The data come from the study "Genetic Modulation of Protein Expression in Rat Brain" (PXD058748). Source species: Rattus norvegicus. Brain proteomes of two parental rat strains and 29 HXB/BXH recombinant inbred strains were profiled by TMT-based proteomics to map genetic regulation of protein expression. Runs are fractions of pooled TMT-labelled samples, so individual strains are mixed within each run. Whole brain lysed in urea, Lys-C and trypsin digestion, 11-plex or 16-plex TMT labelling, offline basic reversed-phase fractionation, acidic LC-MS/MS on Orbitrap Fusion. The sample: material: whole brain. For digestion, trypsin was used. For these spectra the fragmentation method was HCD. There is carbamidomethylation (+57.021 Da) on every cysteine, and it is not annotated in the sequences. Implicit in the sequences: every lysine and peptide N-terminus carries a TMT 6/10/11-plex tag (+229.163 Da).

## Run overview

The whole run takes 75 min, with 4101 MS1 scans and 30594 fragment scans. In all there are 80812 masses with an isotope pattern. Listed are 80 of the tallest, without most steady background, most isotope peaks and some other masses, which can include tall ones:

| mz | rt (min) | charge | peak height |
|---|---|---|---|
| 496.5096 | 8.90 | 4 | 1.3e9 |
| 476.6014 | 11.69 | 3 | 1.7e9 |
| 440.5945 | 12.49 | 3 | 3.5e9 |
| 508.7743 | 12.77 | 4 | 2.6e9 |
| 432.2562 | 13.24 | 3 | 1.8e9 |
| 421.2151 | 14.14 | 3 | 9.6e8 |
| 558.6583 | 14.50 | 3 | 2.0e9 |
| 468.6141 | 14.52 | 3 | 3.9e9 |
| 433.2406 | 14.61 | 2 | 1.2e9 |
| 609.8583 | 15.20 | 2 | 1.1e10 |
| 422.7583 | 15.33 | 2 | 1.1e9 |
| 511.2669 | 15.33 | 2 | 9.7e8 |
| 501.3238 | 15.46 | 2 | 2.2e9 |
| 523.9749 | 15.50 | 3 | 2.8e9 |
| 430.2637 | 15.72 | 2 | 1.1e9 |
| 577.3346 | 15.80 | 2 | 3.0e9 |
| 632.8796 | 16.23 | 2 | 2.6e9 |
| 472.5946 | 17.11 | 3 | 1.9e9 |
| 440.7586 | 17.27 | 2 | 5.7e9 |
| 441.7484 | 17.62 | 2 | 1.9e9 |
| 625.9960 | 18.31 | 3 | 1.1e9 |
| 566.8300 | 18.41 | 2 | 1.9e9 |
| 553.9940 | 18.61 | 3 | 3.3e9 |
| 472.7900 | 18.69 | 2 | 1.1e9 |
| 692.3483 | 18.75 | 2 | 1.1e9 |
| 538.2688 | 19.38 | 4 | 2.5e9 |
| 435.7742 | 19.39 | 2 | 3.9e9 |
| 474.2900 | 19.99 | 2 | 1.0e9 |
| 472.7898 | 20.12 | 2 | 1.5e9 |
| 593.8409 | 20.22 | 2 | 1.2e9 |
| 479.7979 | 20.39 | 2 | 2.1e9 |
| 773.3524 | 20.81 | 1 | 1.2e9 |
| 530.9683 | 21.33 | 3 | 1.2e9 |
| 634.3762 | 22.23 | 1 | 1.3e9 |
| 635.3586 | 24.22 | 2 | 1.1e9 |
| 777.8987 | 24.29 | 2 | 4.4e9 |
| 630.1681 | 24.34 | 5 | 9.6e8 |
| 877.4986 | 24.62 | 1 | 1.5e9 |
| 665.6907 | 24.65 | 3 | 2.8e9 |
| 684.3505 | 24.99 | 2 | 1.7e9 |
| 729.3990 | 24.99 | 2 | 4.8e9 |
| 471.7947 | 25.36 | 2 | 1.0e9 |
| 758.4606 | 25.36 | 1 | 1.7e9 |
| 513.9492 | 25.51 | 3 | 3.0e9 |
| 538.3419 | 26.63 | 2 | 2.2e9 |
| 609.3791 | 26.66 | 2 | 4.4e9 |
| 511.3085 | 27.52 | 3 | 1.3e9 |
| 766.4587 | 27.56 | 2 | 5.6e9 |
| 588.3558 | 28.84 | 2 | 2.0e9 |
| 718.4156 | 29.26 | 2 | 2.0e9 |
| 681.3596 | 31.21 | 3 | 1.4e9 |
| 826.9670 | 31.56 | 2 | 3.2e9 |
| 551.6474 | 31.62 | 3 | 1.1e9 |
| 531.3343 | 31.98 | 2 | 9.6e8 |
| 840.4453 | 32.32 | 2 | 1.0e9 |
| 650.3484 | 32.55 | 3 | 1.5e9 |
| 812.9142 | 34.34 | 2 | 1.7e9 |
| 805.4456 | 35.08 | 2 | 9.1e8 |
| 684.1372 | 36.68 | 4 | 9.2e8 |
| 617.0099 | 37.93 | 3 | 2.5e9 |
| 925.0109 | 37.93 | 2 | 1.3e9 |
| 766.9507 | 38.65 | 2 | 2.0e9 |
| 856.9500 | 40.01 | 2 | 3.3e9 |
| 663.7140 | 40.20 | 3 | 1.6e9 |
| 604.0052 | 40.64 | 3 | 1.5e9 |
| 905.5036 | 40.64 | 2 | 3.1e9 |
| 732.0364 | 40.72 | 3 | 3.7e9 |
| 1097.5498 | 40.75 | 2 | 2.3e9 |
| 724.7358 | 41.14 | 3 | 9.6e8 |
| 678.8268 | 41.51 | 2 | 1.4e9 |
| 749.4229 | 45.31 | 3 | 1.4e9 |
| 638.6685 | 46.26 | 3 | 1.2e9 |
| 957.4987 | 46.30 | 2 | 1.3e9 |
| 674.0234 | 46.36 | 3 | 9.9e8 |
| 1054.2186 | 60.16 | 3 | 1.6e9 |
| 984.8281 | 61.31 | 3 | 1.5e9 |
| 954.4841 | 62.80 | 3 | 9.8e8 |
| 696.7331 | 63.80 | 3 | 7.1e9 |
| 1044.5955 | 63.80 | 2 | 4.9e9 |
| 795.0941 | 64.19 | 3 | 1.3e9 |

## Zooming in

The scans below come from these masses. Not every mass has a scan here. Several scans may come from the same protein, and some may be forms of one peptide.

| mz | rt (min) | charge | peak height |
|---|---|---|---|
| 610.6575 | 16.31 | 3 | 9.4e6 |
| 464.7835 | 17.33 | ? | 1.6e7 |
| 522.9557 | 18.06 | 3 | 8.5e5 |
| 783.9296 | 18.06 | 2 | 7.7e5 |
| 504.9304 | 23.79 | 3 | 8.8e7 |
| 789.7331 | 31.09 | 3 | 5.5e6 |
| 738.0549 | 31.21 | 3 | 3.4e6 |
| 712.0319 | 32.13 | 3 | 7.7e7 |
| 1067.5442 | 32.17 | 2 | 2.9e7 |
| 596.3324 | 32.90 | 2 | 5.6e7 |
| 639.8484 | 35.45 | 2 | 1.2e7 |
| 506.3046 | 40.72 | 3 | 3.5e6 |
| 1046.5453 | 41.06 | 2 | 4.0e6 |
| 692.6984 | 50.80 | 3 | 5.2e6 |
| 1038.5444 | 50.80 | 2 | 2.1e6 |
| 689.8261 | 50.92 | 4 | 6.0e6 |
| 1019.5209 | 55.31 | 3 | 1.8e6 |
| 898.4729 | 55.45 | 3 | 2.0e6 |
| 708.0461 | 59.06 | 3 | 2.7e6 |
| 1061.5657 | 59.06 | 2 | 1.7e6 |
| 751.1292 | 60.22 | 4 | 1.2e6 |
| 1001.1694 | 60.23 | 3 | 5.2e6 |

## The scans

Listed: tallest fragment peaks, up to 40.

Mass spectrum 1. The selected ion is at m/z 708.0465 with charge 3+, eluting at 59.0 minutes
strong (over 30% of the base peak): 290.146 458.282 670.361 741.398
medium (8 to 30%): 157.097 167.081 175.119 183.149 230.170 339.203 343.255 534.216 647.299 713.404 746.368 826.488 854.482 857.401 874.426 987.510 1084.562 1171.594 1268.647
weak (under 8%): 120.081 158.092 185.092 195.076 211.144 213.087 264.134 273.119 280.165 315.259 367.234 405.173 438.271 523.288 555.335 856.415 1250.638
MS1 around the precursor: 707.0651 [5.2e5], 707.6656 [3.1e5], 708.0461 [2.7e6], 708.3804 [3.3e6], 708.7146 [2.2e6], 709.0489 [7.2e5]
What each peak is:
175.119 y1 +R
290.146 y2 +D
405.173 y3 +D
534.216 y4 +E
647.299 y5 +I
746.368 y6 +V
874.426 y7 +Q
987.510 y8 +I
1084.562 y9 +P
1171.594 y10 +S
1268.647 y11 +P
343.255 b1 +I
458.282 b2 +D
555.335 b3 +P
670.361 b4 +D
741.398 b5 +A
854.482 b6 +I
158.092 y1-NH3
273.119 y2-NH3
856.415 y7-H2O
857.401 y7-NH3
1250.638 y11-H2O
315.259 a1
713.404 a5
826.488 a6
157.097 int PS-CO
167.081 int PS-H2O
183.149 int IP-CO
185.092 int PS
211.144 int IP
213.087 int DP
339.203 int PIQ
438.271 int PIQV
523.288 int PSPIQ
230.170 whole tag
Ranking:
- IDPDAIPSPIQVIEDDR 50%
- LDPDAIPSPIQVIEDDR 50%
The I/L forms fit the peaks equally well.

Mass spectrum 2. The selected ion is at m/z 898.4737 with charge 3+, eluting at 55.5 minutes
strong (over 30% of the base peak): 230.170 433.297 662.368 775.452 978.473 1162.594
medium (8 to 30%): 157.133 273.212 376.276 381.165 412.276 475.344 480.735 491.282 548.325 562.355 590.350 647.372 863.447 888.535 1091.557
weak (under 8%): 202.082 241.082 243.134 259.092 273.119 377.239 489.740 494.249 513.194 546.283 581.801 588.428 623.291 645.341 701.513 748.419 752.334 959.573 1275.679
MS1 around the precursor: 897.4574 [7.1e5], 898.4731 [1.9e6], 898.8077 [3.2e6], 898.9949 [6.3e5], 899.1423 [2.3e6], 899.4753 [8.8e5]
What each peak is:
376.276 y1 +K
433.297 y2 +G
548.325 y3 +D
662.368 y4 +N
775.452 y5 +I
888.535 y6 +I
959.573 y7 +A
377.239 b1 +F
491.282 b2 +N
590.350 b3 +V
647.372 b4 +G
748.419 b5 +T
863.447 b6 +D
978.473 b7 +D
1091.557 b8 +I
1162.594 b9 +A
1275.679 b10 +I
562.355 a3
202.082 int SN
241.082 int EE-H2O
243.134 int IE
259.092 int EE
273.119 int SNA
230.170 whole tag
Ranking:
- FNVGTDDIAIEESNAIINDGK 99%

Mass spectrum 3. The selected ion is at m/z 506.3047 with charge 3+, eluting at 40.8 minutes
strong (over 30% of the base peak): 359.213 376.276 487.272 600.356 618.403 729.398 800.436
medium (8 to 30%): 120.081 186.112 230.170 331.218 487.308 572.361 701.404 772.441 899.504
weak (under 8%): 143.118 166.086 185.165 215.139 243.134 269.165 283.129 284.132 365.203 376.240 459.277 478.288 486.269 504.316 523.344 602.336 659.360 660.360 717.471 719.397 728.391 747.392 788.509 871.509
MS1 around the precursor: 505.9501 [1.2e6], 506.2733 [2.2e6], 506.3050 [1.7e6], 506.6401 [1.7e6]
What each peak is:
376.276 y1 +K
618.403 y3 +LE
717.471 y4 +V
788.509 y5 +A
459.277 y6²⁺ +E
359.213 b1 +E
487.272 b2 +Q
600.356 b3 +L
729.398 b4 +E
800.436 b5 +A
899.504 b6 +V
487.308 y2-H2O
331.218 a1
572.361 a3
701.404 a4
772.441 a5
871.509 a6
215.139 int LE-CO
243.134 int LE
230.170 whole tag
Ranking:
- EQLEAVLEK 99%

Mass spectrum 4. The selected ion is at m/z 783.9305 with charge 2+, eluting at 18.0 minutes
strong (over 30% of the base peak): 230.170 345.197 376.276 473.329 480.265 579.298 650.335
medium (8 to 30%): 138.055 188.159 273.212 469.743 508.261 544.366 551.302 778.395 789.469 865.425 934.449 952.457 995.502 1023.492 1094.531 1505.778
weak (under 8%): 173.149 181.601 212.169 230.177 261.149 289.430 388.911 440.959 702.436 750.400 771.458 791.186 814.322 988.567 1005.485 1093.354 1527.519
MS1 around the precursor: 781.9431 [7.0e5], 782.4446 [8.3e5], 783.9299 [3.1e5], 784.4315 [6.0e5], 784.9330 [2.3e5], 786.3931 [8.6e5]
What each peak is:
376.276 y1 +K
473.329 y2 +P
544.366 y3 +A
702.436 y5 +SA
789.469 y6 +S
988.567 y8 +AQ
345.197 b1 +D
508.261 b2 +Y
579.298 b3 +A
650.335 b4 +A
778.395 b5 +Q
865.425 b6 +S
952.457 b7 +S
1023.492 b8 +A
1094.531 b9 +A
771.458 y6-H2O
934.449 b7-H2O
1005.485 b8-H2O
480.265 a2
551.302 a3
750.400 a5
995.502 a8
230.170 whole tag
Ranking:
- DYAAQSSAAPK 99%

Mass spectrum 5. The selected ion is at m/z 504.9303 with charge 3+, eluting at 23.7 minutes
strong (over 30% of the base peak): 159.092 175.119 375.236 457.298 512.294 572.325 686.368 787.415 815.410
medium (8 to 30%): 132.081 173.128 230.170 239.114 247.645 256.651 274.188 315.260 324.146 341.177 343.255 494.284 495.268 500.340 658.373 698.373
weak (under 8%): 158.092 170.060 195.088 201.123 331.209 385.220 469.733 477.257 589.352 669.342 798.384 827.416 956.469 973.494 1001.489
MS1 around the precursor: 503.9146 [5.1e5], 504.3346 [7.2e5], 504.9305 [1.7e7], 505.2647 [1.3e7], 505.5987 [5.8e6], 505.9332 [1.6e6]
What each peak is:
175.119 y1 +R
274.188 y2 +V
375.236 y3 +T
512.294 y4 +H
256.651 y4²⁺
698.373 y5 +W
827.416 y6 +E
343.255 b1 +L
457.298 b2 +N
572.325 b3 +D
686.368 b4 +N
815.410 b5 +E
1001.489 b6 +W
158.092 y1-NH3
494.284 y4-H2O
495.268 y4-NH3
247.645 y4-H2O²⁺
341.177 y5-NH3²⁺
669.342 b4-NH3
798.384 b5-NH3
315.260 a1
658.373 a4
787.415 a5
973.494 a6
173.128 int TV-CO
201.123 int TV
239.114 int HT
324.146 int WH
159.092 Imm-W
230.170 whole tag
Ranking:
- LNDNEWHTVR 99%

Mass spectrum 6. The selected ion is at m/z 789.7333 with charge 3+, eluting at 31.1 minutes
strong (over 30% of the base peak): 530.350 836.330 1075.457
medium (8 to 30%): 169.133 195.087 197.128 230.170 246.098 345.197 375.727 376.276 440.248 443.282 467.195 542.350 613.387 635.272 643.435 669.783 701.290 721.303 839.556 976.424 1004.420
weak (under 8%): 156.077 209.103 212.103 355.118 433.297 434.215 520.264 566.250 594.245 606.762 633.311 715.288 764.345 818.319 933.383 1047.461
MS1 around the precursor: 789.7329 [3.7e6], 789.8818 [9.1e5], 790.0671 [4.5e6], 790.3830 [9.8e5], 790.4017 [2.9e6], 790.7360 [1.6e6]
What each peak is:
376.276 y1 +K
433.297 y2 +G
530.350 y3 +P
643.435 y4 +L
839.556 y6 +PV
345.197 b1 +D
721.303 b4 +CTD
836.330 b5 +D
933.383 b6 +P
1004.420 b7 +A
1075.457 b8 +A
606.762 b9²⁺ +H
635.272 b10²⁺ +G
715.288 b11²⁺ +C
818.319 b5-H2O
976.424 a7
1047.461 a8
169.133 int VP-CO
195.087 int HG
197.128 int VP
209.103 int AH
355.118 int HGC
434.215 int PAAHG
594.245 int PAAHGC
230.170 whole tag
Ranking:
- DCTDDPAAHGCVPVLPGK 99%

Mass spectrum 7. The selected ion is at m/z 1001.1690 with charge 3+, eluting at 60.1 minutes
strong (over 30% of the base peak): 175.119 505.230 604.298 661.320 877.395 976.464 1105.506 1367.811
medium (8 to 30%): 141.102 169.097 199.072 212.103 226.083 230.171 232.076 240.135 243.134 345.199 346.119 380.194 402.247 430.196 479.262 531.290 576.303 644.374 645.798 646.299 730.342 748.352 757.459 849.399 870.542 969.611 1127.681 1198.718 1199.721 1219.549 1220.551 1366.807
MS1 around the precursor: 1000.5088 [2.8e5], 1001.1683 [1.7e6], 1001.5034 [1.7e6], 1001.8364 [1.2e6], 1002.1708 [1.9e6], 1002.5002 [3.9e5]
What each peak is:
175.119 y1 +R
402.247 y3 +NL
531.290 y4 +E
644.374 y5 +L
757.459 y6 +L
870.542 y7 +I
969.611 y8 +V
1127.681 y10 +GT
1198.718 y11 +A
1366.807 y13 +PA
345.199 b1 +D
505.230 b2 +C
604.298 b3 +V
661.320 b4 +G
748.352 b5 +S
877.395 b6 +E
976.464 b7 +V
1105.506 b8 +E
1219.549 b9 +N
730.342 b5-H2O
576.303 a3
849.399 a6
141.102 int PA-CO
169.097 int PA
212.103 int NP
232.076 int AC
240.135 int PAA
243.134 int LE
346.119 int NAC
230.171 whole tag
1199.721 y11 iso1
1220.551 b9 iso1
1367.811 y13 iso1
Ranking:
- DCVGSEVENACANPAAGTVILLENLR 99%

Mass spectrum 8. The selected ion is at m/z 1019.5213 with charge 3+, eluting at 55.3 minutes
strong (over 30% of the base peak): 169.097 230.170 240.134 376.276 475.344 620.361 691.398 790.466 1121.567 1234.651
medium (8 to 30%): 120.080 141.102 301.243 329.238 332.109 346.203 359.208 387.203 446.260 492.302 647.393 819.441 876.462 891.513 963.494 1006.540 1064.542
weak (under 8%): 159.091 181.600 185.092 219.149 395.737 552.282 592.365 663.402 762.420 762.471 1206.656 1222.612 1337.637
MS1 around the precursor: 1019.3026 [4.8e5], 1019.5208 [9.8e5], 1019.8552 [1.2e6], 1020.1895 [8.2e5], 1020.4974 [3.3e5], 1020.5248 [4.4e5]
What each peak is:
376.276 y1 +K
475.344 y2 +V
647.393 y4 +GD
762.420 y5 +D
819.441 y6 +G
876.462 y7 +G
963.494 y8 +S
1064.542 y9 +T
1222.612 y11 +GT
1337.637 y12 +D
329.238 b1 +V
492.302 b2 +Y
620.361 b3 +Q
691.398 b4 +A
790.466 b5 +V
891.513 b6 +T
1006.540 b7 +D
1121.567 b8 +D
1234.651 b9 +L
301.243 a1
592.365 a3
663.402 a4
762.471 a5
1206.656 a9
141.102 int PA-CO
169.097 int PA
240.134 int PAA
332.109 int TDD
387.203 int PAAF
120.080 Imm-F
230.170 whole tag
Ranking:
- VYQAVTDDLPAAFVDGTTSGGDGDVK 99%

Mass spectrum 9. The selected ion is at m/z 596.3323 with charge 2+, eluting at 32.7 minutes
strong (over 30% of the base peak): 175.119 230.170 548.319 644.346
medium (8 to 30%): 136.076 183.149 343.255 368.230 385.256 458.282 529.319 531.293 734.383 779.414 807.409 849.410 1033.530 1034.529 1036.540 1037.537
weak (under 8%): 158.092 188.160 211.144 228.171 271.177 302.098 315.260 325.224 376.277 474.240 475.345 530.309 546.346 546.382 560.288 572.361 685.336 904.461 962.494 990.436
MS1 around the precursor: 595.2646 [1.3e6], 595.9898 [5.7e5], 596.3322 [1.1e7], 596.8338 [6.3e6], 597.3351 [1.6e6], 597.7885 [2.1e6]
What each peak is:
175.119 y1 +R
385.256 y3 +PL
548.319 y4 +Y
734.383 y6 +AD
849.410 y7 +D
343.255 b1 +L
458.282 b2 +D
529.319 b3 +A
644.346 b4 +D
807.409 b5 +Y
904.461 b6 +P
158.092 y1-NH3
271.177 y2-NH3
368.230 y3-NH3
530.309 y4-H2O
531.293 y4-NH3
315.260 a1
779.414 a5
183.149 int PL-CO
211.144 int PL
302.098 int DAD
136.076 Imm-Y
230.170 whole tag
Ranking:
- LDADYPLR 99%

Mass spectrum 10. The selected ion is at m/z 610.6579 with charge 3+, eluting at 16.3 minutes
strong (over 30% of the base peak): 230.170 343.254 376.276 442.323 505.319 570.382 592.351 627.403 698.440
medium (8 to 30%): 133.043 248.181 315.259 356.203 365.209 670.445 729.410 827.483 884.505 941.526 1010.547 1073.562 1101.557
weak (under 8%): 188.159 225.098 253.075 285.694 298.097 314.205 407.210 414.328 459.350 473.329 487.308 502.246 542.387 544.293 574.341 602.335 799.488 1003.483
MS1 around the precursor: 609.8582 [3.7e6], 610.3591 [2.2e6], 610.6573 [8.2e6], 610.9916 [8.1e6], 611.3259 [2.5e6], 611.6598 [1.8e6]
What each peak is:
376.276 y1 +K
505.319 y2 +E
592.351 y3 +S
729.410 y4 +H
365.209 y4²⁺
1003.483 y7 +GGC
502.246 y7²⁺
343.254 b1 +L
442.323 b2 +V
570.382 b3 +Q
627.403 b4 +G
698.440 b5 +A
827.483 b6 +E
884.505 b7 +G
941.526 b8 +G
1101.557 b9 +C
487.308 y2-H2O
574.341 y3-H2O
356.203 y4-H2O²⁺
315.259 a1
414.328 a2
542.387 a3
670.445 a5
799.488 a6
1073.562 a9
225.098 int HS
298.097 int CH
133.043 Imm-C(cam)
230.170 whole tag
Ranking:
- LVQGAEGGCHSEK 99%

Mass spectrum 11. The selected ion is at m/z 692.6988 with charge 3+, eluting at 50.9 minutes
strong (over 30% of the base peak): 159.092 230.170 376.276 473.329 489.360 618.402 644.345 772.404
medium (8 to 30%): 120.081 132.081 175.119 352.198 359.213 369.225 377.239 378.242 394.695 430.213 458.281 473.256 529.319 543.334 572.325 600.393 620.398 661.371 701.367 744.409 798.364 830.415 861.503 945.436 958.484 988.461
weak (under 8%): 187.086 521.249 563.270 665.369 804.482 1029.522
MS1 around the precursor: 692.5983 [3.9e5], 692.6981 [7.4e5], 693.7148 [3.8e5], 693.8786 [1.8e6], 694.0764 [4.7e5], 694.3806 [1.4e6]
What each peak is:
376.276 y1 +K
489.360 y2 +L
618.402 y3 +E
804.482 y4 +W
861.503 y5 +G
359.213 b1 +E
458.281 b2 +V
529.319 b3 +A
644.345 b4 +D
772.404 b5 +Q
958.484 b6 +W
1029.522 b7 +A
600.393 y3-H2O
744.409 a5
159.092 Imm-W
230.170 whole tag
Ranking:
- EVADQWAADGWELK 99%

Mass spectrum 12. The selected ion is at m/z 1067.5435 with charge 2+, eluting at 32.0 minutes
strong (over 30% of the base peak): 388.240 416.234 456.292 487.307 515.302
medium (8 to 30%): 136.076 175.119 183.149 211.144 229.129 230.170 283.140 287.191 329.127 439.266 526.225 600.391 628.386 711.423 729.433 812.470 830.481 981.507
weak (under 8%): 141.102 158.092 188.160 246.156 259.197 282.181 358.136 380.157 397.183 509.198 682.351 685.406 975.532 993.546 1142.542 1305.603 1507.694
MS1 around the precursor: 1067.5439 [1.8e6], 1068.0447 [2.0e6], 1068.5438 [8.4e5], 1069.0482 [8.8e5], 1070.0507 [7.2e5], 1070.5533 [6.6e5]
What each peak is:
175.119 y1 +R
246.156 y2 +A
456.292 y4 +PI
981.507 y9
287.191 b1 +G
416.234 b2 +E
515.302 b3 +V
628.386 b4 +I
729.433 b5 +T
830.481 b6 +T
993.546 b7 +Y
158.092 y1-NH3
229.129 y2-NH3
439.266 y4-NH3
682.351 y6-NH3
711.423 b5-H2O
812.470 b6-H2O
975.532 b7-H2O
259.197 a1
388.240 a2
487.307 a3
600.391 a4
183.149 int PI-CO
211.144 int PI
282.181 int PIA
283.140 int PAN
329.127 int CPA
358.136 int NNE
397.183 int PANN
526.225 int PANNE
136.076 Imm-Y
230.170 whole tag
Ranking:
- GEVITTYCPANNEPIAR 99%

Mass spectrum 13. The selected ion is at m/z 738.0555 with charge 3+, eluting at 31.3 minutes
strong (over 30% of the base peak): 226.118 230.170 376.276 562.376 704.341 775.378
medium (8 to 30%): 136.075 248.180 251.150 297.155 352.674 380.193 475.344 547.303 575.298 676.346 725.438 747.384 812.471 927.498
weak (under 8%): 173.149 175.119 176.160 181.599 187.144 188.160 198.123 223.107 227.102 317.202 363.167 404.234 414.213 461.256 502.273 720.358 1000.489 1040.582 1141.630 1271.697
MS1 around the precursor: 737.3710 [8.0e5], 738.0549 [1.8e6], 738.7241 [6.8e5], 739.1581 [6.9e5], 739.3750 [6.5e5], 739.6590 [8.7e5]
What each peak is:
376.276 y1 +K
475.344 y2 +V
562.376 y3 +S
725.438 y4 +Y
812.471 y5 +S
927.498 y6 +D
1040.582 y7 +I
1141.630 y8 +T
317.202 b1 +S
404.234 b2 +S
461.256 b3 +G
575.298 b4 +N
704.341 b5 +E
775.378 b6 +A
1000.489 b8 +PQ
547.303 a4
676.346 a5
747.384 a6
198.123 int PQ-CO
226.118 int PQ
297.155 int APQ
136.075 Imm-Y
230.170 whole tag
Ranking:
- SSGNEAPQATIDSYSVK 99%

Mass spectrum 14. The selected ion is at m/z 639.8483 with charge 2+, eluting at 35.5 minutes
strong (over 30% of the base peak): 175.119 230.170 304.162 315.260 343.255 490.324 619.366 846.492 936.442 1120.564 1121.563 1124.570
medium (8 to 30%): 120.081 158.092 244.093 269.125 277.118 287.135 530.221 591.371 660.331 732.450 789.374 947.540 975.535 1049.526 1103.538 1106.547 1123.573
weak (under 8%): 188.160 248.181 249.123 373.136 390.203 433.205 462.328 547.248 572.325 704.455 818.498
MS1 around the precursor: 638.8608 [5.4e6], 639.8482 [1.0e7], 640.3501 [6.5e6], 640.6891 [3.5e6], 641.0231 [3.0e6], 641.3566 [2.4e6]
What each peak is:
175.119 y1 +R
304.162 y2 +E
433.205 y3 +E
547.248 y4 +N
660.331 y5 +I
789.374 y6 +E
936.442 y7 +F
343.255 b1 +I
490.324 b2 +F
619.366 b3 +E
732.450 b4 +I
846.492 b5 +N
975.535 b6 +E
158.092 y1-NH3
287.135 y2-NH3
530.221 y4-NH3
315.260 a1
462.328 a2
591.371 a3
704.455 a4
818.498 a5
947.540 a6
244.093 int NE
249.123 int FE-CO
277.118 int FE
373.136 int NEE
390.203 int FEI
120.081 Imm-F
230.170 whole tag
Ranking:
- IFEINEER 99%

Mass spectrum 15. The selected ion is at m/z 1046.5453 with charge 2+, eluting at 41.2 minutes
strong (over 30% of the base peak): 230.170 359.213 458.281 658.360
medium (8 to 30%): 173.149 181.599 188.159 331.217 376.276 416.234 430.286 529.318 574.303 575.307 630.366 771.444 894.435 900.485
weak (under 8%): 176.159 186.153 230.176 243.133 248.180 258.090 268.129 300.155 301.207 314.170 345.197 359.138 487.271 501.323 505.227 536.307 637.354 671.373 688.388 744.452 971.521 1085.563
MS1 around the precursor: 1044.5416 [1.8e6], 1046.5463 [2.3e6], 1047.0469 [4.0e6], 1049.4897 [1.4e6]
What each peak is:
376.276 y1 +K
536.307 y2 +C
637.354 y3 +T
894.435 y5 +PC
359.213 b1 +E
458.281 b2 +V
529.318 b3 +A
658.360 b4 +E
771.444 b5 +L
900.485 b6 +E
971.521 b7 +A
1085.563 b8 +N
331.217 a1
430.286 a2
501.323 a3
630.366 a4
243.133 int EL
258.090 int PC
300.155 int VAE
314.170 int AEL
359.138 int PCT
230.170 whole tag
Ranking:
- EVAELEANLPCTCK 99%

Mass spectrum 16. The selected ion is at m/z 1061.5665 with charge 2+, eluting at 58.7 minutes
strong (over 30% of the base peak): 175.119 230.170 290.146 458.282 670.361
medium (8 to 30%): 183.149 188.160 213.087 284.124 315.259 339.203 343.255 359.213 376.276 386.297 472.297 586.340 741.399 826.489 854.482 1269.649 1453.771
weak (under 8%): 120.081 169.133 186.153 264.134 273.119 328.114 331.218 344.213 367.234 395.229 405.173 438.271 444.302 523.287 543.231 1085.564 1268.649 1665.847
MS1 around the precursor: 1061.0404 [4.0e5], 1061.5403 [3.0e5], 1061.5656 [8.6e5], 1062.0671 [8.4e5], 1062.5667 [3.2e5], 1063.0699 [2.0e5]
What each peak is:
175.119 y1 +R
290.146 y2 +D
405.173 y3 +D
1268.649 y11
343.255 b1 +I
458.282 b2 +D
670.361 b4 +PD
741.399 b5 +A
854.482 b6 +I
273.119 y2-NH3
315.259 a1
826.489 a6
213.087 int DP
284.124 int PDA
328.114 int DPD
339.203 int PIQ
395.229 int IPSP
438.271 int PIQV
523.287 int PSPIQ
230.170 whole tag
Ranking:
- IDPDAIPSPIQVIEDDR 50%
- LDPDAIPSPIQVIEDDR 50%
The I/L forms fit the peaks equally well.

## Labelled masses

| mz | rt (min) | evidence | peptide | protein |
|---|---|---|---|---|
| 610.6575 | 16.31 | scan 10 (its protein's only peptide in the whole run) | LVQGAEGGCHSEK | Hid1 (rests on one peptide) |
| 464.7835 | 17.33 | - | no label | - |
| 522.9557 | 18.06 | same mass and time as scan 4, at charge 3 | DYAAQSSAAPK | Atp5f1b |
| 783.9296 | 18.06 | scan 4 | DYAAQSSAAPK | Atp5f1b |
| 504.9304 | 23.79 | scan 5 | LNDNEWHTVR | Nrxn1 (or a close relative) |
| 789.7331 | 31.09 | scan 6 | DCTDDPAAHGCVPVLPGK | Tacc1 |
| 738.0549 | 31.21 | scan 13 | SSGNEAPQATIDSYSVK | Tacc1 |
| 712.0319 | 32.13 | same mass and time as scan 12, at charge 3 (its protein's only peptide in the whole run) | GEVITTYCPANNEPIAR | Aldh7a1 (rests on one peptide) |
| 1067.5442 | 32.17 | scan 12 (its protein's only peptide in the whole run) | GEVITTYCPANNEPIAR | Aldh7a1 (rests on one peptide) |
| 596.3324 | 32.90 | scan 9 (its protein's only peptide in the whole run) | LDADYPLR | Denr (rests on one peptide) |
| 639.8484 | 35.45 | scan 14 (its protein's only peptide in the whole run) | IFEINEER | Mia2 (rests on one peptide) |
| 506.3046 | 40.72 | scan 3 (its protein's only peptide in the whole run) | EQLEAVLEK | Tmem94 (rests on one peptide) |
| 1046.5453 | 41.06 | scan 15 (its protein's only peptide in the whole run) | EVAELEANLPCTCK | Ube2f (rests on one peptide) |
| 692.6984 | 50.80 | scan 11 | EVADQWAADGWELK | Clgn |
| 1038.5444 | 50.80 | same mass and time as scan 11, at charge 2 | EVADQWAADGWELK | Clgn |
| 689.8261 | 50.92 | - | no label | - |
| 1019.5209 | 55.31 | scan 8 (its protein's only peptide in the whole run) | VYQAVTDDLPAAFVDGTTSGGDGDVK | Rgmb (rests on one peptide) |
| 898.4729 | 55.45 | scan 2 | FNVGTDDIAIEESNAIINDGK | Nrxn1 |
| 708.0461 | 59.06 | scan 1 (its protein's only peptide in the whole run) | IDPDAIPSPIQVIEDDR (I or L uncertain) | Sec24c (rests on one peptide) |
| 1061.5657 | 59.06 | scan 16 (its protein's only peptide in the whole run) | IDPDAIPSPIQVIEDDR (I or L uncertain) | Sec24c (rests on one peptide) |
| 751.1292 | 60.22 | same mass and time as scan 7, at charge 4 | DCVGSEVENACANPAAGTVILLENLR | Pgk1 |
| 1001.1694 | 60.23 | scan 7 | DCVGSEVENACANPAAGTVILLENLR | Pgk1 |

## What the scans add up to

- Scans 2 and 5: 2 peptides of Neurexin-1 (Nrxn1, Q63372). These scans cover residues 827-836 and 1214-1234 of its 1530 residues. 1 of the peptides could also come from a close relative.
- Scans 6 and 13: 2 peptides of Transforming, acidic coiled-coil containing protein 1 (Tacc1, A0ABK0LGK2). These scans cover residues 139-155 and 180-197 of its 793 residues.